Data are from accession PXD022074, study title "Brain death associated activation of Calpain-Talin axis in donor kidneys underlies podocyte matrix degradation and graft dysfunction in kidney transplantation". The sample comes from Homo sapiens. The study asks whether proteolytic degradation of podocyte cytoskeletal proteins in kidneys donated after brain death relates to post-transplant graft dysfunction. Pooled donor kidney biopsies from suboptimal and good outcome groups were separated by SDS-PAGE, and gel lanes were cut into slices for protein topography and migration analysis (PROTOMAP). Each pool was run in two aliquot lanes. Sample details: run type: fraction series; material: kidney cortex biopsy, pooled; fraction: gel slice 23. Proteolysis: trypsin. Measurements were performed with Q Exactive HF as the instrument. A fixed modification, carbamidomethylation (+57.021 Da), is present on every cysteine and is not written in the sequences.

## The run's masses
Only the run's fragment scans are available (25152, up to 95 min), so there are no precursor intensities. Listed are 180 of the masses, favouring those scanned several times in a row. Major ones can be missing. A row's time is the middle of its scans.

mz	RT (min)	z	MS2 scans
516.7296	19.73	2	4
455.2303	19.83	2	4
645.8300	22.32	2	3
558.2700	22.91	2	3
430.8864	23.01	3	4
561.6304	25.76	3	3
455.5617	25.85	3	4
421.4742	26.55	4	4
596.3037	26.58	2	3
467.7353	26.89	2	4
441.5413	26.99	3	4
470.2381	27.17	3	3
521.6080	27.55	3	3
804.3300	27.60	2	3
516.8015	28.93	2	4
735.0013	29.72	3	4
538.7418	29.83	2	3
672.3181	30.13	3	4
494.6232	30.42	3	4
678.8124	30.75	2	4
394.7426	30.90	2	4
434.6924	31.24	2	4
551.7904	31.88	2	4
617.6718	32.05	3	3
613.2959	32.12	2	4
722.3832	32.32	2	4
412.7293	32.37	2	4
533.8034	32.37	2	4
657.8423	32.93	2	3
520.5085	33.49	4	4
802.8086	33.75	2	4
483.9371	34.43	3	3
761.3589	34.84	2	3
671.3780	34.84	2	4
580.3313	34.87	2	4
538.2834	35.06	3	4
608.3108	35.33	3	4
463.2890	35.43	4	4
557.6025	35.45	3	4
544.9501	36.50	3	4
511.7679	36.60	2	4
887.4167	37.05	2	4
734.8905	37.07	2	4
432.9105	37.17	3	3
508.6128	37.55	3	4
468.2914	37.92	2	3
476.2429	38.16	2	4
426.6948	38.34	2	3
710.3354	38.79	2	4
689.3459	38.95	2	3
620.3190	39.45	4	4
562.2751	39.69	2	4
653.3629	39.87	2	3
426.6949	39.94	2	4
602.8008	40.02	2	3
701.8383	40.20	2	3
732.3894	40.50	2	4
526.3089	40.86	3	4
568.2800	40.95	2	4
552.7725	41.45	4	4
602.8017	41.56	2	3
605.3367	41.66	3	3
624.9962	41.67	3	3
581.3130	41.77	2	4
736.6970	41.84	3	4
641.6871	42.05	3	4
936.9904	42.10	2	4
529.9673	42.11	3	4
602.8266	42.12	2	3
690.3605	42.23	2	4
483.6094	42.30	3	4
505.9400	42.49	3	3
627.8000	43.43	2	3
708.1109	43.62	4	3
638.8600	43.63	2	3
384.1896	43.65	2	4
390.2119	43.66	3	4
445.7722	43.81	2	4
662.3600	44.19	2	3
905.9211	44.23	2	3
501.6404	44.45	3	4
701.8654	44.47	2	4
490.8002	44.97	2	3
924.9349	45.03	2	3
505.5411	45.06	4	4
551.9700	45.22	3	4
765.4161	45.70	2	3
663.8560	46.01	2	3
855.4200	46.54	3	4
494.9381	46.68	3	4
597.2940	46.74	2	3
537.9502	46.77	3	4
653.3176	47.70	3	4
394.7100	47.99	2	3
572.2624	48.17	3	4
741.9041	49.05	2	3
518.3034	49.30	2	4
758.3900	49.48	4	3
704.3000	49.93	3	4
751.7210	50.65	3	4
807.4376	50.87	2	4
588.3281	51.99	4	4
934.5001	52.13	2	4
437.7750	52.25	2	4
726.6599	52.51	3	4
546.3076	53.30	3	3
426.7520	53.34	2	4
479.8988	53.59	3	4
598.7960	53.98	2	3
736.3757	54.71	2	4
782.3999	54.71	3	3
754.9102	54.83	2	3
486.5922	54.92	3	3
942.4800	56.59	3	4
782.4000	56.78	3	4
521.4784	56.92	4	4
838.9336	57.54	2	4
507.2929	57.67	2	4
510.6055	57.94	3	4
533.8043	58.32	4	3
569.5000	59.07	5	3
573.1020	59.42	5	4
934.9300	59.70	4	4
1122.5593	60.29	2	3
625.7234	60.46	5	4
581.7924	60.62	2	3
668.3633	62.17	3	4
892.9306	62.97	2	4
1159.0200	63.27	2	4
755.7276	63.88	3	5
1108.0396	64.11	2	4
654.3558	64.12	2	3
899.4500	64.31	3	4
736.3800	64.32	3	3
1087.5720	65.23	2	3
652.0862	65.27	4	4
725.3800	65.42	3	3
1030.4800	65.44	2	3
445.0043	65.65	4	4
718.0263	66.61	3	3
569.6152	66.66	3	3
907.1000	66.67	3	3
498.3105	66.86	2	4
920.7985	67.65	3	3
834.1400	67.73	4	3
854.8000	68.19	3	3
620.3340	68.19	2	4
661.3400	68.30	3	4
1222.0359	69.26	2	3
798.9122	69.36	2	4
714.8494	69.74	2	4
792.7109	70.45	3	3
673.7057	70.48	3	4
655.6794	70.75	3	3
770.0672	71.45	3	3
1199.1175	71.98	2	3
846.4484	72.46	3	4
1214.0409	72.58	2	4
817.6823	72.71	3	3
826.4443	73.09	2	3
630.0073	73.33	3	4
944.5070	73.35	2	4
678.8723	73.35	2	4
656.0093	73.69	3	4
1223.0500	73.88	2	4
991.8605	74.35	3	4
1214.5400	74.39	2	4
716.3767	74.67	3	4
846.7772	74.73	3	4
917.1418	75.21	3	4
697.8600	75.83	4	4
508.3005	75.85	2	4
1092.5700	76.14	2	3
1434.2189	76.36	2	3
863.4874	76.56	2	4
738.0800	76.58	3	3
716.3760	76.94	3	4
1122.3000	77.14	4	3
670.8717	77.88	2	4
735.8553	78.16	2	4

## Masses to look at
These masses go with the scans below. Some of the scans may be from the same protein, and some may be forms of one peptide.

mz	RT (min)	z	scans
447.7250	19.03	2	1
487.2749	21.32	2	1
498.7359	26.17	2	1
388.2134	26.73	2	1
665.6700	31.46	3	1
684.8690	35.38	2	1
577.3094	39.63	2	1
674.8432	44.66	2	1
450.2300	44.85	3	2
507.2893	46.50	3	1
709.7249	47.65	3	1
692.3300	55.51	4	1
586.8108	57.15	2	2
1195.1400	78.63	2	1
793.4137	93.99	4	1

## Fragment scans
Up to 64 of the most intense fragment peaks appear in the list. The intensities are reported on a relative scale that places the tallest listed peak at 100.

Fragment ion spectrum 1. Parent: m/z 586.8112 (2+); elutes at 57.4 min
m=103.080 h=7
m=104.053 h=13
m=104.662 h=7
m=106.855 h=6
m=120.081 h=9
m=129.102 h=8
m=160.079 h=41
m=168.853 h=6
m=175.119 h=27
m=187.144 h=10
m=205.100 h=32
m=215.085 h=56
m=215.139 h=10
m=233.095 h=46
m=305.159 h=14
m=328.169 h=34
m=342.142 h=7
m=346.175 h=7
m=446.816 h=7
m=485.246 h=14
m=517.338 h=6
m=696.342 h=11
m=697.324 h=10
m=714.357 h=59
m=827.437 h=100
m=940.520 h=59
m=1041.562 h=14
Leading candidate: MTILQTYFR
Match probability: 99%
Annotation:
m=103.080 h=7 ?
m=104.053 h=13 imm. M
m=104.662 h=7 ?
m=106.855 h=6 ?
m=120.081 h=9 imm. F
m=129.102 h=8 ?
m=160.079 h=41 ?
m=168.853 h=6 ?
m=175.119 h=27 y(1)
m=187.144 h=10 internal-TI-CO
m=205.100 h=32 a(2)
m=215.085 h=56 b(2)-H2O
m=215.139 h=10 internal-TI
m=233.095 h=46 b(2)
m=305.159 h=14 y(2)-NH3
m=328.169 h=34 b(3)-H2O
m=342.142 h=7 ?
m=346.175 h=7 b(3)
m=446.816 h=7 ?
m=485.246 h=14 y(3)
m=517.338 h=6 ?
m=696.342 h=11 y(5)-H2O
m=697.324 h=10 y(5)-NH3
m=714.357 h=59 y(5)
m=827.437 h=100 y(6)
m=940.520 h=59 y(7)
m=1041.562 h=14 y(8)

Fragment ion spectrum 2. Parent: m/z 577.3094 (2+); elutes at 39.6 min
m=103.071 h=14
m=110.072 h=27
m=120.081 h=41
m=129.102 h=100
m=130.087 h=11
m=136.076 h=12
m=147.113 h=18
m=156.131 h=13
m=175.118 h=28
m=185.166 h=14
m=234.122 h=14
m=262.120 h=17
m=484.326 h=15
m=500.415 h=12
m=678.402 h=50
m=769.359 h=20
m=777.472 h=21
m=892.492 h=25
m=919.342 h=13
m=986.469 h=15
Leading candidate: NFDVGHVPIR
Match probability: 99%
Annotation:
m=103.071 h=14 ?
m=110.072 h=27 imm. H
m=120.081 h=41 imm. F
m=129.102 h=100 ?
m=130.087 h=11 ?
m=136.076 h=12 ?
m=147.113 h=18 ?
m=156.131 h=13 ?
m=175.118 h=28 y(1)
m=185.166 h=14 ?
m=234.122 h=14 a(2)
m=262.120 h=17 b(2)
m=484.326 h=15 y(4)
m=500.415 h=12 ?
m=678.402 h=50 y(6)
m=769.359 h=20 b(7)
m=777.472 h=21 y(7)
m=892.492 h=25 y(8)
m=919.342 h=13 ?
m=986.469 h=15 ?

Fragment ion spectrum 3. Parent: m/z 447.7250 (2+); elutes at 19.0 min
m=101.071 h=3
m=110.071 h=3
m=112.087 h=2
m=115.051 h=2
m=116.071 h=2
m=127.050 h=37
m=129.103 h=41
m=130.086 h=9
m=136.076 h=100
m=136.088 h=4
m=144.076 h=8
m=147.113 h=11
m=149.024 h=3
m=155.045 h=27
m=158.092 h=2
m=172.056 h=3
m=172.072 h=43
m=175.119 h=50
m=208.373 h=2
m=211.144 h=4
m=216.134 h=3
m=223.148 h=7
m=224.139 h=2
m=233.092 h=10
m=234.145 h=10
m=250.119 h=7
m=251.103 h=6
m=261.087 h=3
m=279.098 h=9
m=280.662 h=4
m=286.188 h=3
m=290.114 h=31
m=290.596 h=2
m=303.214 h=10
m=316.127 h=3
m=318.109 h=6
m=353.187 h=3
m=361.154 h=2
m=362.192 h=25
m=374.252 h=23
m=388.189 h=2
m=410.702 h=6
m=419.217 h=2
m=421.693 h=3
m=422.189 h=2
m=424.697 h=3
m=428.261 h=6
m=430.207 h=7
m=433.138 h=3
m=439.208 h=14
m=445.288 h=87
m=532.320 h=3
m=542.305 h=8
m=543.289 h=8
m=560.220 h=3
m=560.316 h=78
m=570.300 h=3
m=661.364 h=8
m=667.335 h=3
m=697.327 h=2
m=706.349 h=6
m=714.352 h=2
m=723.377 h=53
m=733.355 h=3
Leading candidate: GNYDAAKR
Match probability: 99%
Annotation:
m=101.071 h=3 ?
m=110.071 h=3 ?
m=112.087 h=2 imm. R-NH3
m=115.051 h=2 ?
m=116.071 h=2 ?
m=127.050 h=37 ?
m=129.103 h=41 ?
m=130.086 h=9 ?
m=136.076 h=100 imm. Y
m=136.088 h=4 ?
m=144.076 h=8 a(2)
m=147.113 h=11 ?
m=149.024 h=3 ?
m=155.045 h=27 b(2)-NH3
m=158.092 h=2 y(1)-NH3
m=172.056 h=3 ?
m=172.072 h=43 b(2)
m=175.119 h=50 y(1)
m=208.373 h=2 ?
m=211.144 h=4 ?
m=216.134 h=3 ?
m=223.148 h=7 y(4)++
m=224.139 h=2 ?
m=233.092 h=10 ?
m=234.145 h=10 ?
m=250.119 h=7 ?
m=251.103 h=6 internal-YD-CO
m=261.087 h=3 ?
m=279.098 h=9 internal-YD
m=280.662 h=4 y(5)++
m=286.188 h=3 y(2)-NH3
m=290.114 h=31 ?
m=290.596 h=2 ?
m=303.214 h=10 y(2)
m=316.127 h=3 ?
m=318.109 h=6 b(3)-NH3
m=353.187 h=3 y(6)-H2O++
m=361.154 h=2 ?
m=362.192 h=25 y(6)++
m=374.252 h=23 y(3)
m=388.189 h=2 ?
m=410.702 h=6 y(7)-NH3++
m=419.217 h=2 y(7)++
m=421.693 h=3 ?
m=422.189 h=2 ?
m=424.697 h=3 ?
m=428.261 h=6 y(4)-NH3
m=430.207 h=7 ?
m=433.138 h=3 b(4)-NH3
m=439.208 h=14 p-NH3++
m=445.288 h=87 y(4)
m=532.320 h=3 ?
m=542.305 h=8 y(5)-H2O
m=543.289 h=8 y(5)-NH3
m=560.220 h=3 ?
m=560.316 h=78 y(5)
m=570.300 h=3 ?
m=661.364 h=8 ?
m=667.335 h=3 ?
m=697.327 h=2 ?
m=706.349 h=6 y(6)-NH3
m=714.352 h=2 ?
m=723.377 h=53 y(6)
m=733.355 h=3 ?

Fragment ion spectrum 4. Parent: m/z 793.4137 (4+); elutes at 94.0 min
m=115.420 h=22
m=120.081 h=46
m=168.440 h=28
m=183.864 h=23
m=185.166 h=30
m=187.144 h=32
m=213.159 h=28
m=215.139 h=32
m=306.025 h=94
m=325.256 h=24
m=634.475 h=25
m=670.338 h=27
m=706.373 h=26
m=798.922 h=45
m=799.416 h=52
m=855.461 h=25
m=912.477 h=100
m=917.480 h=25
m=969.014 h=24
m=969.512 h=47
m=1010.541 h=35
Leading candidate: ITGSIADGTDGFVINLGQGTDKLNLHFNPR
Match probability: 90%
Annotation:
m=115.420 h=22 ?
m=120.081 h=46 imm. F
m=168.440 h=28 ?
m=183.864 h=23 ?
m=185.166 h=30 internal-VI-CO
m=187.144 h=32 a(2)
m=213.159 h=28 internal-VI
m=215.139 h=32 b(2)
m=306.025 h=94 ?
m=325.256 h=24 ?
m=634.475 h=25 ?
m=670.338 h=27 y(5)
m=706.373 h=26 y(12)++
m=798.922 h=45 y(14)++
m=799.416 h=52 y(14)++ M+1
m=855.461 h=25 y(15)++
m=912.477 h=100 y(16)++
m=917.480 h=25 ?
m=969.014 h=24 y(17)++
m=969.512 h=47 y(17)++ M+1
m=1010.541 h=35 y(8)

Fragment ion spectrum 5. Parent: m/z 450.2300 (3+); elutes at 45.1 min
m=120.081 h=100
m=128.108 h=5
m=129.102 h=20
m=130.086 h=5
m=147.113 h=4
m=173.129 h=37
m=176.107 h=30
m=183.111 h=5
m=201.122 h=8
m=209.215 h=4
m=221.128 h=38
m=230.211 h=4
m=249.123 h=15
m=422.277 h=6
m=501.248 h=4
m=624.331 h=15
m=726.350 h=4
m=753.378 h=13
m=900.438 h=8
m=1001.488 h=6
Leading candidate: FTVTFESDKFK
Match probability: 99%
Annotation:
m=120.081 h=100 imm. F
m=128.108 h=5 ?
m=129.102 h=20 y(1)-H2O
m=130.086 h=5 y(1)-NH3
m=147.113 h=4 y(1)
m=173.129 h=37 internal-TV-CO
m=176.107 h=30 ?
m=183.111 h=5 internal-TV-H2O
m=201.122 h=8 internal-TV
m=209.215 h=4 ?
m=221.128 h=38 a(2)
m=230.211 h=4 ?
m=249.123 h=15 b(2)
m=422.277 h=6 y(3)
m=501.248 h=4 y(8)++
m=624.331 h=15 y(5)
m=726.350 h=4 ?
m=753.378 h=13 y(6)
m=900.438 h=8 y(7)
m=1001.488 h=6 y(8)

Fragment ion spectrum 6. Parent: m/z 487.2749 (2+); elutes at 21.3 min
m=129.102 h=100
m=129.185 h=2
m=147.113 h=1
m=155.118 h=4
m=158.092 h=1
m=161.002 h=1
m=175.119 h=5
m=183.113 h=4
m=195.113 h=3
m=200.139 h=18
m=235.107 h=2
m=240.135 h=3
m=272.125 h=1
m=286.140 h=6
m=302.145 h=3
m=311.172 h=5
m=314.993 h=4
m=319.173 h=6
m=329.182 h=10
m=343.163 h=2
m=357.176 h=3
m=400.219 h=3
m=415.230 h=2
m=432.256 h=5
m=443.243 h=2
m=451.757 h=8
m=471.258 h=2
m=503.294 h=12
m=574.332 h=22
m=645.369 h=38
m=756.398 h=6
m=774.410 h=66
Leading candidate: AKEAAALGSR
Match probability: 99%
Annotation:
m=129.102 h=100 ?
m=129.185 h=2 ?
m=147.113 h=1 ?
m=155.118 h=4 ?
m=158.092 h=1 y(1)-NH3
m=161.002 h=1 ?
m=175.119 h=5 y(1)
m=183.113 h=4 b(2)-NH3
m=195.113 h=3 ?
m=200.139 h=18 b(2)
m=235.107 h=2 ?
m=240.135 h=3 ?
m=272.125 h=1 internal-EAA
m=286.140 h=6 ?
m=302.145 h=3 y(3)-NH3
m=311.172 h=5 b(3)-H2O
m=314.993 h=4 ?
m=319.173 h=6 y(3)
m=329.182 h=10 b(3)
m=343.163 h=2 internal-EAAA
m=357.176 h=3 ?
m=400.219 h=3 b(4)
m=415.230 h=2 y(4)-NH3
m=432.256 h=5 y(4)
m=443.243 h=2 y(9)-NH3++
m=451.757 h=8 y(9)++
m=471.258 h=2 b(5)
m=503.294 h=12 y(5)
m=574.332 h=22 y(6)
m=645.369 h=38 y(7)
m=756.398 h=6 y(8)-H2O
m=774.410 h=66 y(8)

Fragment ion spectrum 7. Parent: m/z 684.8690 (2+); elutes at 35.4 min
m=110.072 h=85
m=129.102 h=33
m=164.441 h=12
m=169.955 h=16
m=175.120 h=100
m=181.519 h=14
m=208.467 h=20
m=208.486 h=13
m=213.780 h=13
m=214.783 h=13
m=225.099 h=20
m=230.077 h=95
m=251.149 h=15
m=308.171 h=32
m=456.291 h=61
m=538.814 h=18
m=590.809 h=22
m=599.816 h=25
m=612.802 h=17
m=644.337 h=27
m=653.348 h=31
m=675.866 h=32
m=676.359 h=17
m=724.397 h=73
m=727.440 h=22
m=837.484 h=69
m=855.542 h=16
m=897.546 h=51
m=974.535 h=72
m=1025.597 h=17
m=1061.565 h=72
Leading candidate: LGHSHLSYLSVR
Match probability: 90%
Annotation:
m=110.072 h=85 imm. H
m=129.102 h=33 ?
m=164.441 h=12 ?
m=169.955 h=16 ?
m=175.120 h=100 y(1)
m=181.519 h=14 ?
m=208.467 h=20 ?
m=208.486 h=13 ?
m=213.780 h=13 ?
m=214.783 h=13 ?
m=225.099 h=20 internal-HS
m=230.077 h=95 ?
m=251.149 h=15 internal-HL
m=308.171 h=32 b(3)
m=456.291 h=61 y(4)-H2O
m=538.814 h=18 ?
m=590.809 h=22 y(10)-H2O++
m=599.816 h=25 y(10)++
m=612.802 h=17 ?
m=644.337 h=27 ?
m=653.348 h=31 ?
m=675.866 h=32 p-H2O++
m=676.359 h=17 p-NH3++
m=724.397 h=73 y(6)
m=727.440 h=22 ?
m=837.484 h=69 y(7)
m=855.542 h=16 ?
m=897.546 h=51 ?
m=974.535 h=72 y(8)
m=1025.597 h=17 ?
m=1061.565 h=72 y(9)

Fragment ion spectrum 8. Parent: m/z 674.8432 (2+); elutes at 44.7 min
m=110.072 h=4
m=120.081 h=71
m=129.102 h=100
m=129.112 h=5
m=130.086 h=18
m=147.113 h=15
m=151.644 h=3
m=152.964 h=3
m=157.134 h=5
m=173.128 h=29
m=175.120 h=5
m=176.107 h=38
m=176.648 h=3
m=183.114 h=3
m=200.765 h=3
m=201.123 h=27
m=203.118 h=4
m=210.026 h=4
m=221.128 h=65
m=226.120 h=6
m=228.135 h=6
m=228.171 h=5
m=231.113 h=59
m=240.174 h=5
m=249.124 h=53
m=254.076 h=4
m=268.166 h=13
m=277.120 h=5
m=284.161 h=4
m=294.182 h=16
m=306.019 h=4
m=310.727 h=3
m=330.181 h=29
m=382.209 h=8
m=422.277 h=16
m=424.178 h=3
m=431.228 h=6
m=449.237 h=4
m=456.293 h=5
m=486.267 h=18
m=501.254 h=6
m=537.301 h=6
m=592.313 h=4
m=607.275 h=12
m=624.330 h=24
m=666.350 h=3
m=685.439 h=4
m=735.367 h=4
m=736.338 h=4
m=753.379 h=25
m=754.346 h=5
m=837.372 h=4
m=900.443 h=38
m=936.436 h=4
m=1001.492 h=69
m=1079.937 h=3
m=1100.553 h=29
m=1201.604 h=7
Same neutral mass as scan 5, in a different charge state and at about the same time. Shared peaks include that scan's b(2), y(1), y(3), y(5), y(6), y(7), y(8) and y(8)++.
Leading candidate: FTVTFESDKFK
Match probability: 99%
Annotation:
m=110.072 h=4 ?
m=120.081 h=71 imm. F
m=129.102 h=100 y(1)-H2O
m=129.112 h=5 ?
m=130.086 h=18 y(1)-NH3
m=147.113 h=15 y(1)
m=151.644 h=3 ?
m=152.964 h=3 ?
m=157.134 h=5 ?
m=173.128 h=29 internal-TV-CO
m=175.120 h=5 ?
m=176.107 h=38 ?
m=176.648 h=3 ?
m=183.114 h=3 internal-TV-H2O
m=200.765 h=3 ?
m=201.123 h=27 internal-TV
m=203.118 h=4 ?
m=210.026 h=4 ?
m=221.128 h=65 a(2)
m=226.120 h=6 ?
m=228.135 h=6 ?
m=228.171 h=5 ?
m=231.113 h=59 b(2)-H2O
m=240.174 h=5 ?
m=249.124 h=53 b(2)
m=254.076 h=4 ?
m=268.166 h=13 ?
m=277.120 h=5 internal-FE
m=284.161 h=4 ?
m=294.182 h=16 y(2)
m=306.019 h=4 ?
m=310.727 h=3 ?
m=330.181 h=29 b(3)-H2O
m=382.209 h=8 ?
m=422.277 h=16 y(3)
m=424.178 h=3 ?
m=431.228 h=6 b(4)-H2O
m=449.237 h=4 b(4)
m=456.293 h=5 ?
m=486.267 h=18 ?
m=501.254 h=6 y(8)++
m=537.301 h=6 y(4)
m=592.313 h=4 y(10)-H2O++
m=607.275 h=12 ?
m=624.330 h=24 y(5)
m=666.350 h=3 ?
m=685.439 h=4 ?
m=735.367 h=4 y(6)-H2O
m=736.338 h=4 y(6)-NH3
m=753.379 h=25 y(6)
m=754.346 h=5 ?
m=837.372 h=4 ?
m=900.443 h=38 y(7)
m=936.436 h=4 ?
m=1001.492 h=69 y(8)
m=1079.937 h=3 ?
m=1100.553 h=29 y(9)
m=1201.604 h=7 y(10)

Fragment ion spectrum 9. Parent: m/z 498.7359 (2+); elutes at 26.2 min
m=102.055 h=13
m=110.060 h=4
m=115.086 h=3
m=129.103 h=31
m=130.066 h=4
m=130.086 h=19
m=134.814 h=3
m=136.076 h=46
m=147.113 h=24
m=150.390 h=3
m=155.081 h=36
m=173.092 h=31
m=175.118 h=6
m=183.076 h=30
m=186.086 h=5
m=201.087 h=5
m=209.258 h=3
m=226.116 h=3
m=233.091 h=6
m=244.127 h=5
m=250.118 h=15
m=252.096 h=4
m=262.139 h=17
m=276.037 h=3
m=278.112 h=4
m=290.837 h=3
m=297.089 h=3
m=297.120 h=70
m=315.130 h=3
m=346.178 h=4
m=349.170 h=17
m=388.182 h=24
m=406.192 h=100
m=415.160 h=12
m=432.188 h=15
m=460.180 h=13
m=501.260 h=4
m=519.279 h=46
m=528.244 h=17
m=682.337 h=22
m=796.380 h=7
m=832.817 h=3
Leading candidate: EANYIGSDK
Match probability: 99%
Annotation:
m=102.055 h=13 a(1)
m=110.060 h=4 ?
m=115.086 h=3 ?
m=129.103 h=31 y(1)-H2O
m=130.066 h=4 ?
m=130.086 h=19 y(1)-NH3
m=134.814 h=3 ?
m=136.076 h=46 imm. Y
m=147.113 h=24 y(1)
m=150.390 h=3 ?
m=155.081 h=36 ?
m=173.092 h=31 a(2)
m=175.118 h=6 ?
m=183.076 h=30 b(2)-H2O
m=186.086 h=5 internal-AN
m=201.087 h=5 b(2)
m=209.258 h=3 ?
m=226.116 h=3 ?
m=233.091 h=6 ?
m=244.127 h=5 y(2)-H2O
m=250.118 h=15 internal-NY-CO
m=252.096 h=4 ?
m=262.139 h=17 y(2)
m=276.037 h=3 ?
m=278.112 h=4 internal-NY
m=290.837 h=3 ?
m=297.089 h=3 ?
m=297.120 h=70 b(3)-H2O
m=315.130 h=3 b(3)
m=346.178 h=4 ?
m=349.170 h=17 y(3)
m=388.182 h=24 y(4)-H2O
m=406.192 h=100 y(4)
m=415.160 h=12 ?
m=432.188 h=15 ?
m=460.180 h=13 b(4)-H2O
m=501.260 h=4 y(5)-H2O
m=519.279 h=46 y(5)
m=528.244 h=17 ?
m=682.337 h=22 y(6)
m=796.380 h=7 y(7)
m=832.817 h=3 ?

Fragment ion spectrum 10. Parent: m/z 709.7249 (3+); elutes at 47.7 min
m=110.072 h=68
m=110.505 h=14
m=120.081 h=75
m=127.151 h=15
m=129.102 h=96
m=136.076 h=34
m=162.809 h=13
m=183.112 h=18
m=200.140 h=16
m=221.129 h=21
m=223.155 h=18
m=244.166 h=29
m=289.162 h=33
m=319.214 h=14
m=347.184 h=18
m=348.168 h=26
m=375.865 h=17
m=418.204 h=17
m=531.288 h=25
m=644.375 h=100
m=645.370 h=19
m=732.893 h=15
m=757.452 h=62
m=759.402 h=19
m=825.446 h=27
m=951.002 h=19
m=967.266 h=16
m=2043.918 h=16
Leading candidate: QVHIGQLYSTDKLIIENR
Match probability: 90%
Annotation:
m=110.072 h=68 imm. H
m=110.505 h=14 ?
m=120.081 h=75 ?
m=127.151 h=15 ?
m=129.102 h=96 ?
m=136.076 h=34 imm. Y
m=162.809 h=13 ?
m=183.112 h=18 ?
m=200.140 h=16 a(2)
m=221.129 h=21 ?
m=223.155 h=18 ?
m=244.166 h=29 ?
m=289.162 h=33 y(2)
m=319.214 h=14 ?
m=347.184 h=18 b(3)-H2O
m=348.168 h=26 b(3)-NH3
m=375.865 h=17 ?
m=418.204 h=17 y(3)
m=531.288 h=25 y(4)
m=644.375 h=100 y(5)
m=645.370 h=19 ?
m=732.893 h=15 ?
m=757.452 h=62 y(6)
m=759.402 h=19 ?
m=825.446 h=27 y(14)++
m=951.002 h=19 ?
m=967.266 h=16 ?
m=2043.918 h=16 ?

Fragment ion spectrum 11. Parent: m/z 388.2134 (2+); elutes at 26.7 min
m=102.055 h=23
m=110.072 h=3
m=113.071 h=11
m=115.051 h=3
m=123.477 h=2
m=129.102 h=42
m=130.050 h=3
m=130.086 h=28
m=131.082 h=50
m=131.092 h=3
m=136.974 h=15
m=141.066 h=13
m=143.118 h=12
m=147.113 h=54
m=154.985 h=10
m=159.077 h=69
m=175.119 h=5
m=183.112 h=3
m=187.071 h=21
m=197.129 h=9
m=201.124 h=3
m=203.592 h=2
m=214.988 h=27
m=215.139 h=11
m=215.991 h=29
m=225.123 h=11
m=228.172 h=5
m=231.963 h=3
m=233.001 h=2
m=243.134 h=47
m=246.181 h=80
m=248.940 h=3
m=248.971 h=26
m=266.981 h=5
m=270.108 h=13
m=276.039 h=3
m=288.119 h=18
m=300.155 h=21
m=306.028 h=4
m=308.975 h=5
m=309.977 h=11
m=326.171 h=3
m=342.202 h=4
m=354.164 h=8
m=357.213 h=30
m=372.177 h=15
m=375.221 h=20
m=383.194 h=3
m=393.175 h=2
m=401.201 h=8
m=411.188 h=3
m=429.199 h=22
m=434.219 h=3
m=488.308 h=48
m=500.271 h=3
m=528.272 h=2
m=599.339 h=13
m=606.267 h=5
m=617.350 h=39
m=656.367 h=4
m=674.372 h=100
Leading candidate: TGELEVK
Match probability: 99%
Annotation:
m=102.055 h=23 imm. E
m=110.072 h=3 ?
m=113.071 h=11 ?
m=115.051 h=3 ?
m=123.477 h=2 ?
m=129.102 h=42 y(1)-H2O
m=130.050 h=3 ?
m=130.086 h=28 y(1)-NH3
m=131.082 h=50 a(2)
m=131.092 h=3 ?
m=136.974 h=15 ?
m=141.066 h=13 b(2)-H2O
m=143.118 h=12 ?
m=147.113 h=54 y(1)
m=154.985 h=10 ?
m=159.077 h=69 b(2)
m=175.119 h=5 ?
m=183.112 h=3 ?
m=187.071 h=21 internal-GE
m=197.129 h=9 ?
m=201.124 h=3 ?
m=203.592 h=2 ?
m=214.988 h=27 ?
m=215.139 h=11 internal-EL-CO
m=215.991 h=29 ?
m=225.123 h=11 internal-EL-H2O
m=228.172 h=5 y(2)-H2O
m=231.963 h=3 ?
m=233.001 h=2 ?
m=243.134 h=47 internal-EL
m=246.181 h=80 y(2)
m=248.940 h=3 ?
m=248.971 h=26 ?
m=266.981 h=5 ?
m=270.108 h=13 b(3)-H2O
m=276.039 h=3 ?
m=288.119 h=18 b(3)
m=300.155 h=21 internal-GEL
m=306.028 h=4 ?
m=308.975 h=5 ?
m=309.977 h=11 ?
m=326.171 h=3 ?
m=342.202 h=4 internal-LEV
m=354.164 h=8 internal-ELE-H2O
m=357.213 h=30 y(3)-H2O
m=372.177 h=15 internal-ELE
m=375.221 h=20 y(3)
m=383.194 h=3 b(4)-H2O
m=393.175 h=2 ?
m=401.201 h=8 b(4)
m=411.188 h=3 ?
m=429.199 h=22 internal-GELE
m=434.219 h=3 ?
m=488.308 h=48 y(4)
m=500.271 h=3 ?
m=528.272 h=2 ?
m=599.339 h=13 y(5)-H2O
m=606.267 h=5 ?
m=617.350 h=39 y(5)
m=656.367 h=4 y(6)-H2O
m=674.372 h=100 y(6)

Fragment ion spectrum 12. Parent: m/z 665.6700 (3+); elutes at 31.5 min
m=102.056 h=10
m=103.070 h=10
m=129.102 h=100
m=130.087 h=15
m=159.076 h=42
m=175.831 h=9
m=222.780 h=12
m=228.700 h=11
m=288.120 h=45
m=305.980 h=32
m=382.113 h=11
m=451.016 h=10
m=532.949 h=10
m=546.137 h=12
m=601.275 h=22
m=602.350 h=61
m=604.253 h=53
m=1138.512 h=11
Leading candidate: TGELEVKNM[+15.9949]DMKPGSTLK via the M+1 peak
Match probability: 30%
Not ruled out: TGELEVKNMDM[+15.9949]KPGSTLK via the M+1 peak (prob. 25%)
Annotation (top candidate):
m=102.056 h=10 imm. E
m=103.070 h=10 ?
m=129.102 h=100 y(1)-H2O
m=130.087 h=15 y(1)-NH3
m=159.076 h=42 b(2)
m=175.831 h=9 ?
m=222.780 h=12 ?
m=228.700 h=11 ?
m=288.120 h=45 b(3)
m=305.980 h=32 ?
m=382.113 h=11 ?
m=451.016 h=10 ?
m=532.949 h=10 ?
m=546.137 h=12 ?
m=601.275 h=22 ?
m=602.350 h=61 y(6)
m=604.253 h=53 ?
m=1138.512 h=11 ?

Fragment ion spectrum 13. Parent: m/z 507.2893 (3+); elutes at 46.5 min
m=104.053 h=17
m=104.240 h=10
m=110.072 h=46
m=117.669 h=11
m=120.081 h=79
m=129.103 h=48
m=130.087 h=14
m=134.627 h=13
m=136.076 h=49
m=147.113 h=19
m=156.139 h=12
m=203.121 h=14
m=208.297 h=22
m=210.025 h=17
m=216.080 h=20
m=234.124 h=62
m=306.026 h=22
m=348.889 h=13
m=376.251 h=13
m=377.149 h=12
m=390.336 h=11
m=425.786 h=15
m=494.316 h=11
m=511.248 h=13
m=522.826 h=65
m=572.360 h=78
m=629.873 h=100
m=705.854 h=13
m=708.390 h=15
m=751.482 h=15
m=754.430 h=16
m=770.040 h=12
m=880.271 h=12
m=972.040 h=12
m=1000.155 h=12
Leading candidate: NFDVGHVPIRLPR
Match probability: 99%
Annotation:
m=104.053 h=17 ?
m=104.240 h=10 ?
m=110.072 h=46 imm. H
m=117.669 h=11 ?
m=120.081 h=79 imm. F
m=129.103 h=48 ?
m=130.087 h=14 ?
m=134.627 h=13 ?
m=136.076 h=49 ?
m=147.113 h=19 ?
m=156.139 h=12 ?
m=203.121 h=14 ?
m=208.297 h=22 ?
m=210.025 h=17 ?
m=216.080 h=20 ?
m=234.124 h=62 a(2)
m=306.026 h=22 ?
m=348.889 h=13 ?
m=376.251 h=13 y(6)++
m=377.149 h=12 b(3)
m=390.336 h=11 ?
m=425.786 h=15 y(7)++
m=494.316 h=11 y(8)++
m=511.248 h=13 ?
m=522.826 h=65 y(9)++
m=572.360 h=78 y(10)++
m=629.873 h=100 y(11)++
m=705.854 h=13 ?
m=708.390 h=15 ?
m=751.482 h=15 ?
m=754.430 h=16 ?
m=770.040 h=12 ?
m=880.271 h=12 ?
m=972.040 h=12 ?
m=1000.155 h=12 ?

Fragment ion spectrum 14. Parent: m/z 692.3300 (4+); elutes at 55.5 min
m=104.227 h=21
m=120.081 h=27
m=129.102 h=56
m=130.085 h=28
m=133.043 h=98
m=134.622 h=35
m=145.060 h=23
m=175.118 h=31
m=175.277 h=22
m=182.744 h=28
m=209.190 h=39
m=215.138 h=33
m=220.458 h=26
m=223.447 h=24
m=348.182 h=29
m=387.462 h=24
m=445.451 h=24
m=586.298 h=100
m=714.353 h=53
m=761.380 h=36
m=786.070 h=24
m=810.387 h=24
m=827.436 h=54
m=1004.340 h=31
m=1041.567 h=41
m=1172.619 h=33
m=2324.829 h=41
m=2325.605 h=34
Leading candidate: GSCSTEVEKETQEKMTILQTYFR via the M+1 peak
Match probability: 50%
Not ruled out: GSCSTEVEKETQ[+0.9840]EKMTILQTYFR (prob. 40%)
Annotation (top candidate):
m=104.227 h=21 ?
m=120.081 h=27 imm. F
m=129.102 h=56 ?
m=130.085 h=28 ?
m=133.043 h=98 imm. C(cam)
m=134.622 h=35 ?
m=145.060 h=23 b(2)
m=175.118 h=31 y(1)
m=175.277 h=22 ?
m=182.744 h=28 ?
m=209.190 h=39 ?
m=215.138 h=33 ?
m=220.458 h=26 ?
m=223.447 h=24 ?
m=348.182 h=29 ?
m=387.462 h=24 ?
m=445.451 h=24 ?
m=586.298 h=100 y(4)
m=714.353 h=53 y(5)
m=761.380 h=36 ?
m=786.070 h=24 ?
m=810.387 h=24 ?
m=827.436 h=54 y(6)
m=1004.340 h=31 ?
m=1041.567 h=41 y(8)
m=1172.619 h=33 ?
m=2324.829 h=41 ?
m=2325.605 h=34 ?

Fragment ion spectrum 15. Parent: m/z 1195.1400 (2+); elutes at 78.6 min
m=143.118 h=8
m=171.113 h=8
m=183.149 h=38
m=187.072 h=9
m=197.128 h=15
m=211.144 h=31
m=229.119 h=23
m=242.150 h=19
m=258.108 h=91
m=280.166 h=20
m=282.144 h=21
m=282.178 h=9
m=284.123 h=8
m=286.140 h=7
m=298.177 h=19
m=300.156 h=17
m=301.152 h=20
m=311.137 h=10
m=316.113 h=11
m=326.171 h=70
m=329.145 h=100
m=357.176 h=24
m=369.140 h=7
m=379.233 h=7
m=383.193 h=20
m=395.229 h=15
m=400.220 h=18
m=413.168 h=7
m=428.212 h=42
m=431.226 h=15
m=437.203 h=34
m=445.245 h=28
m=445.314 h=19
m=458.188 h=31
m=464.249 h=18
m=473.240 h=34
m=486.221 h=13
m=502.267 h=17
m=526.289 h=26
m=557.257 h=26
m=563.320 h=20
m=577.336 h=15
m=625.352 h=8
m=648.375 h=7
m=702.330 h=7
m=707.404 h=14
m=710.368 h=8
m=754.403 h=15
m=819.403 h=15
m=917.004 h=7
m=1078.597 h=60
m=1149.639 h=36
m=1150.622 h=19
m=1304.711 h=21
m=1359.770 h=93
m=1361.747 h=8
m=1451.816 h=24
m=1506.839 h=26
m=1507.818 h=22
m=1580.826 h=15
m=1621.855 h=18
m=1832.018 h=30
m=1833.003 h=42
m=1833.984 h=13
Leading candidate: [+42.0106]-AAPLSVEVEFGGGAELLFDGIKK
Match probability: 90%
Annotation:
m=143.118 h=8 ?
m=171.113 h=8 ?
m=183.149 h=38 ?
m=187.072 h=9 ?
m=197.128 h=15 ?
m=211.144 h=31 ?
m=229.119 h=23 ?
m=242.150 h=19 ?
m=258.108 h=91 ?
m=280.166 h=20 ?
m=282.144 h=21 b(3)
m=282.178 h=9 ?
m=284.123 h=8 ?
m=286.140 h=7 ?
m=298.177 h=19 ?
m=300.156 h=17 ?
m=301.152 h=20 ?
m=311.137 h=10 ?
m=316.113 h=11 ?
m=326.171 h=70 ?
m=329.145 h=100 ?
m=357.176 h=24 ?
m=369.140 h=7 ?
m=379.233 h=7 ?
m=383.193 h=20 ?
m=395.229 h=15 b(4)
m=400.220 h=18 ?
m=413.168 h=7 ?
m=428.212 h=42 ?
m=431.226 h=15 ?
m=437.203 h=34 ?
m=445.245 h=28 ?
m=445.314 h=19 y(4)
m=458.188 h=31 ?
m=464.249 h=18 b(5)-H2O
m=473.240 h=34 ?
m=486.221 h=13 ?
m=502.267 h=17 ?
m=526.289 h=26 ?
m=557.257 h=26 ?
m=563.320 h=20 b(6)-H2O
m=577.336 h=15 ?
m=625.352 h=8 ?
m=648.375 h=7 ?
m=702.330 h=7 ?
m=707.404 h=14 y(6)
m=710.368 h=8 b(7)
m=754.403 h=15 ?
m=819.403 h=15 ?
m=917.004 h=7 ?
m=1078.597 h=60 ?
m=1149.639 h=36 ?
m=1150.622 h=19 ?
m=1304.711 h=21 y(13)
m=1359.770 h=93 ?
m=1361.747 h=8 ?
m=1451.816 h=24 y(14)
m=1506.839 h=26 ?
m=1507.818 h=22 ?
m=1580.826 h=15 y(15)
m=1621.855 h=18 ?
m=1832.018 h=30 ?
m=1833.003 h=42 ?
m=1833.984 h=13 ?

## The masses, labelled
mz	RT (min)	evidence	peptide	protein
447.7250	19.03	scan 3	GNYDAAKR	SAA2 (or a close relative)
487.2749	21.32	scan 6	AKEAAALGSR	ATP6V1G1
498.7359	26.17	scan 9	EANYIGSDK	SAA2 (or a close relative)
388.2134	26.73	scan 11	TGELEVK	LGALS2
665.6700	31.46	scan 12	TGELEVKNM[+15.9949]DMKPGSTLK via the M+1 peak (only a guess)	LGALS2, if the peptide is right
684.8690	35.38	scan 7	LGHSHLSYLSVR	LGALS2
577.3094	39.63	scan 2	NFDVGHVPIR	METAP2
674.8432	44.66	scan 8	FTVTFESDKFK	LGALS2
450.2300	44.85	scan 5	FTVTFESDKFK	LGALS2
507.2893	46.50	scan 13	NFDVGHVPIRLPR	METAP2
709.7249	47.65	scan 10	QVHIGQLYSTDKLIIENR	LYRM4
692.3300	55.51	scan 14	GSCSTEVEKETQEKMTILQTYFR via the M+1 peak (uncertain)	ATP6V1G1
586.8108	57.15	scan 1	MTILQTYFR	ATP6V1G1
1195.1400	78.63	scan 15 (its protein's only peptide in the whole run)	[+42.0106]-AAPLSVEVEFGGGAELLFDGIKK	URM1 (rests on one peptide)
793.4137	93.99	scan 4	ITGSIADGTDGFVINLGQGTDKLNLHFNPR	LGALS2

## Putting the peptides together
- Scans 1, 6 and 14: 3 peptides of V-type proton ATPase subunit G 1 (ATP6V1G1, O75348). These scans cover residues 57-89 of its 118 residues.
- Scans 2 and 13: 2 peptides of Methionine aminopeptidase 2 (METAP2, P50579). These scans cover residues 386-398 of its 478 residues.
- Scans 3 and 9: 2 peptides of Serum amyloid A-2 protein (SAA2, P0DJI9). These scans cover residues 44-52 and 58-65 of its 122 residues. Each could also come from a close relative.
- Scans 4, 5, 7, 8 and 11: 4 peptides of Galectin-2 (LGALS2, P05162). These scans cover residues 2-8, 20-49, 84-94 and 109-120 of its 132 residues. Scan 12 may belong here too.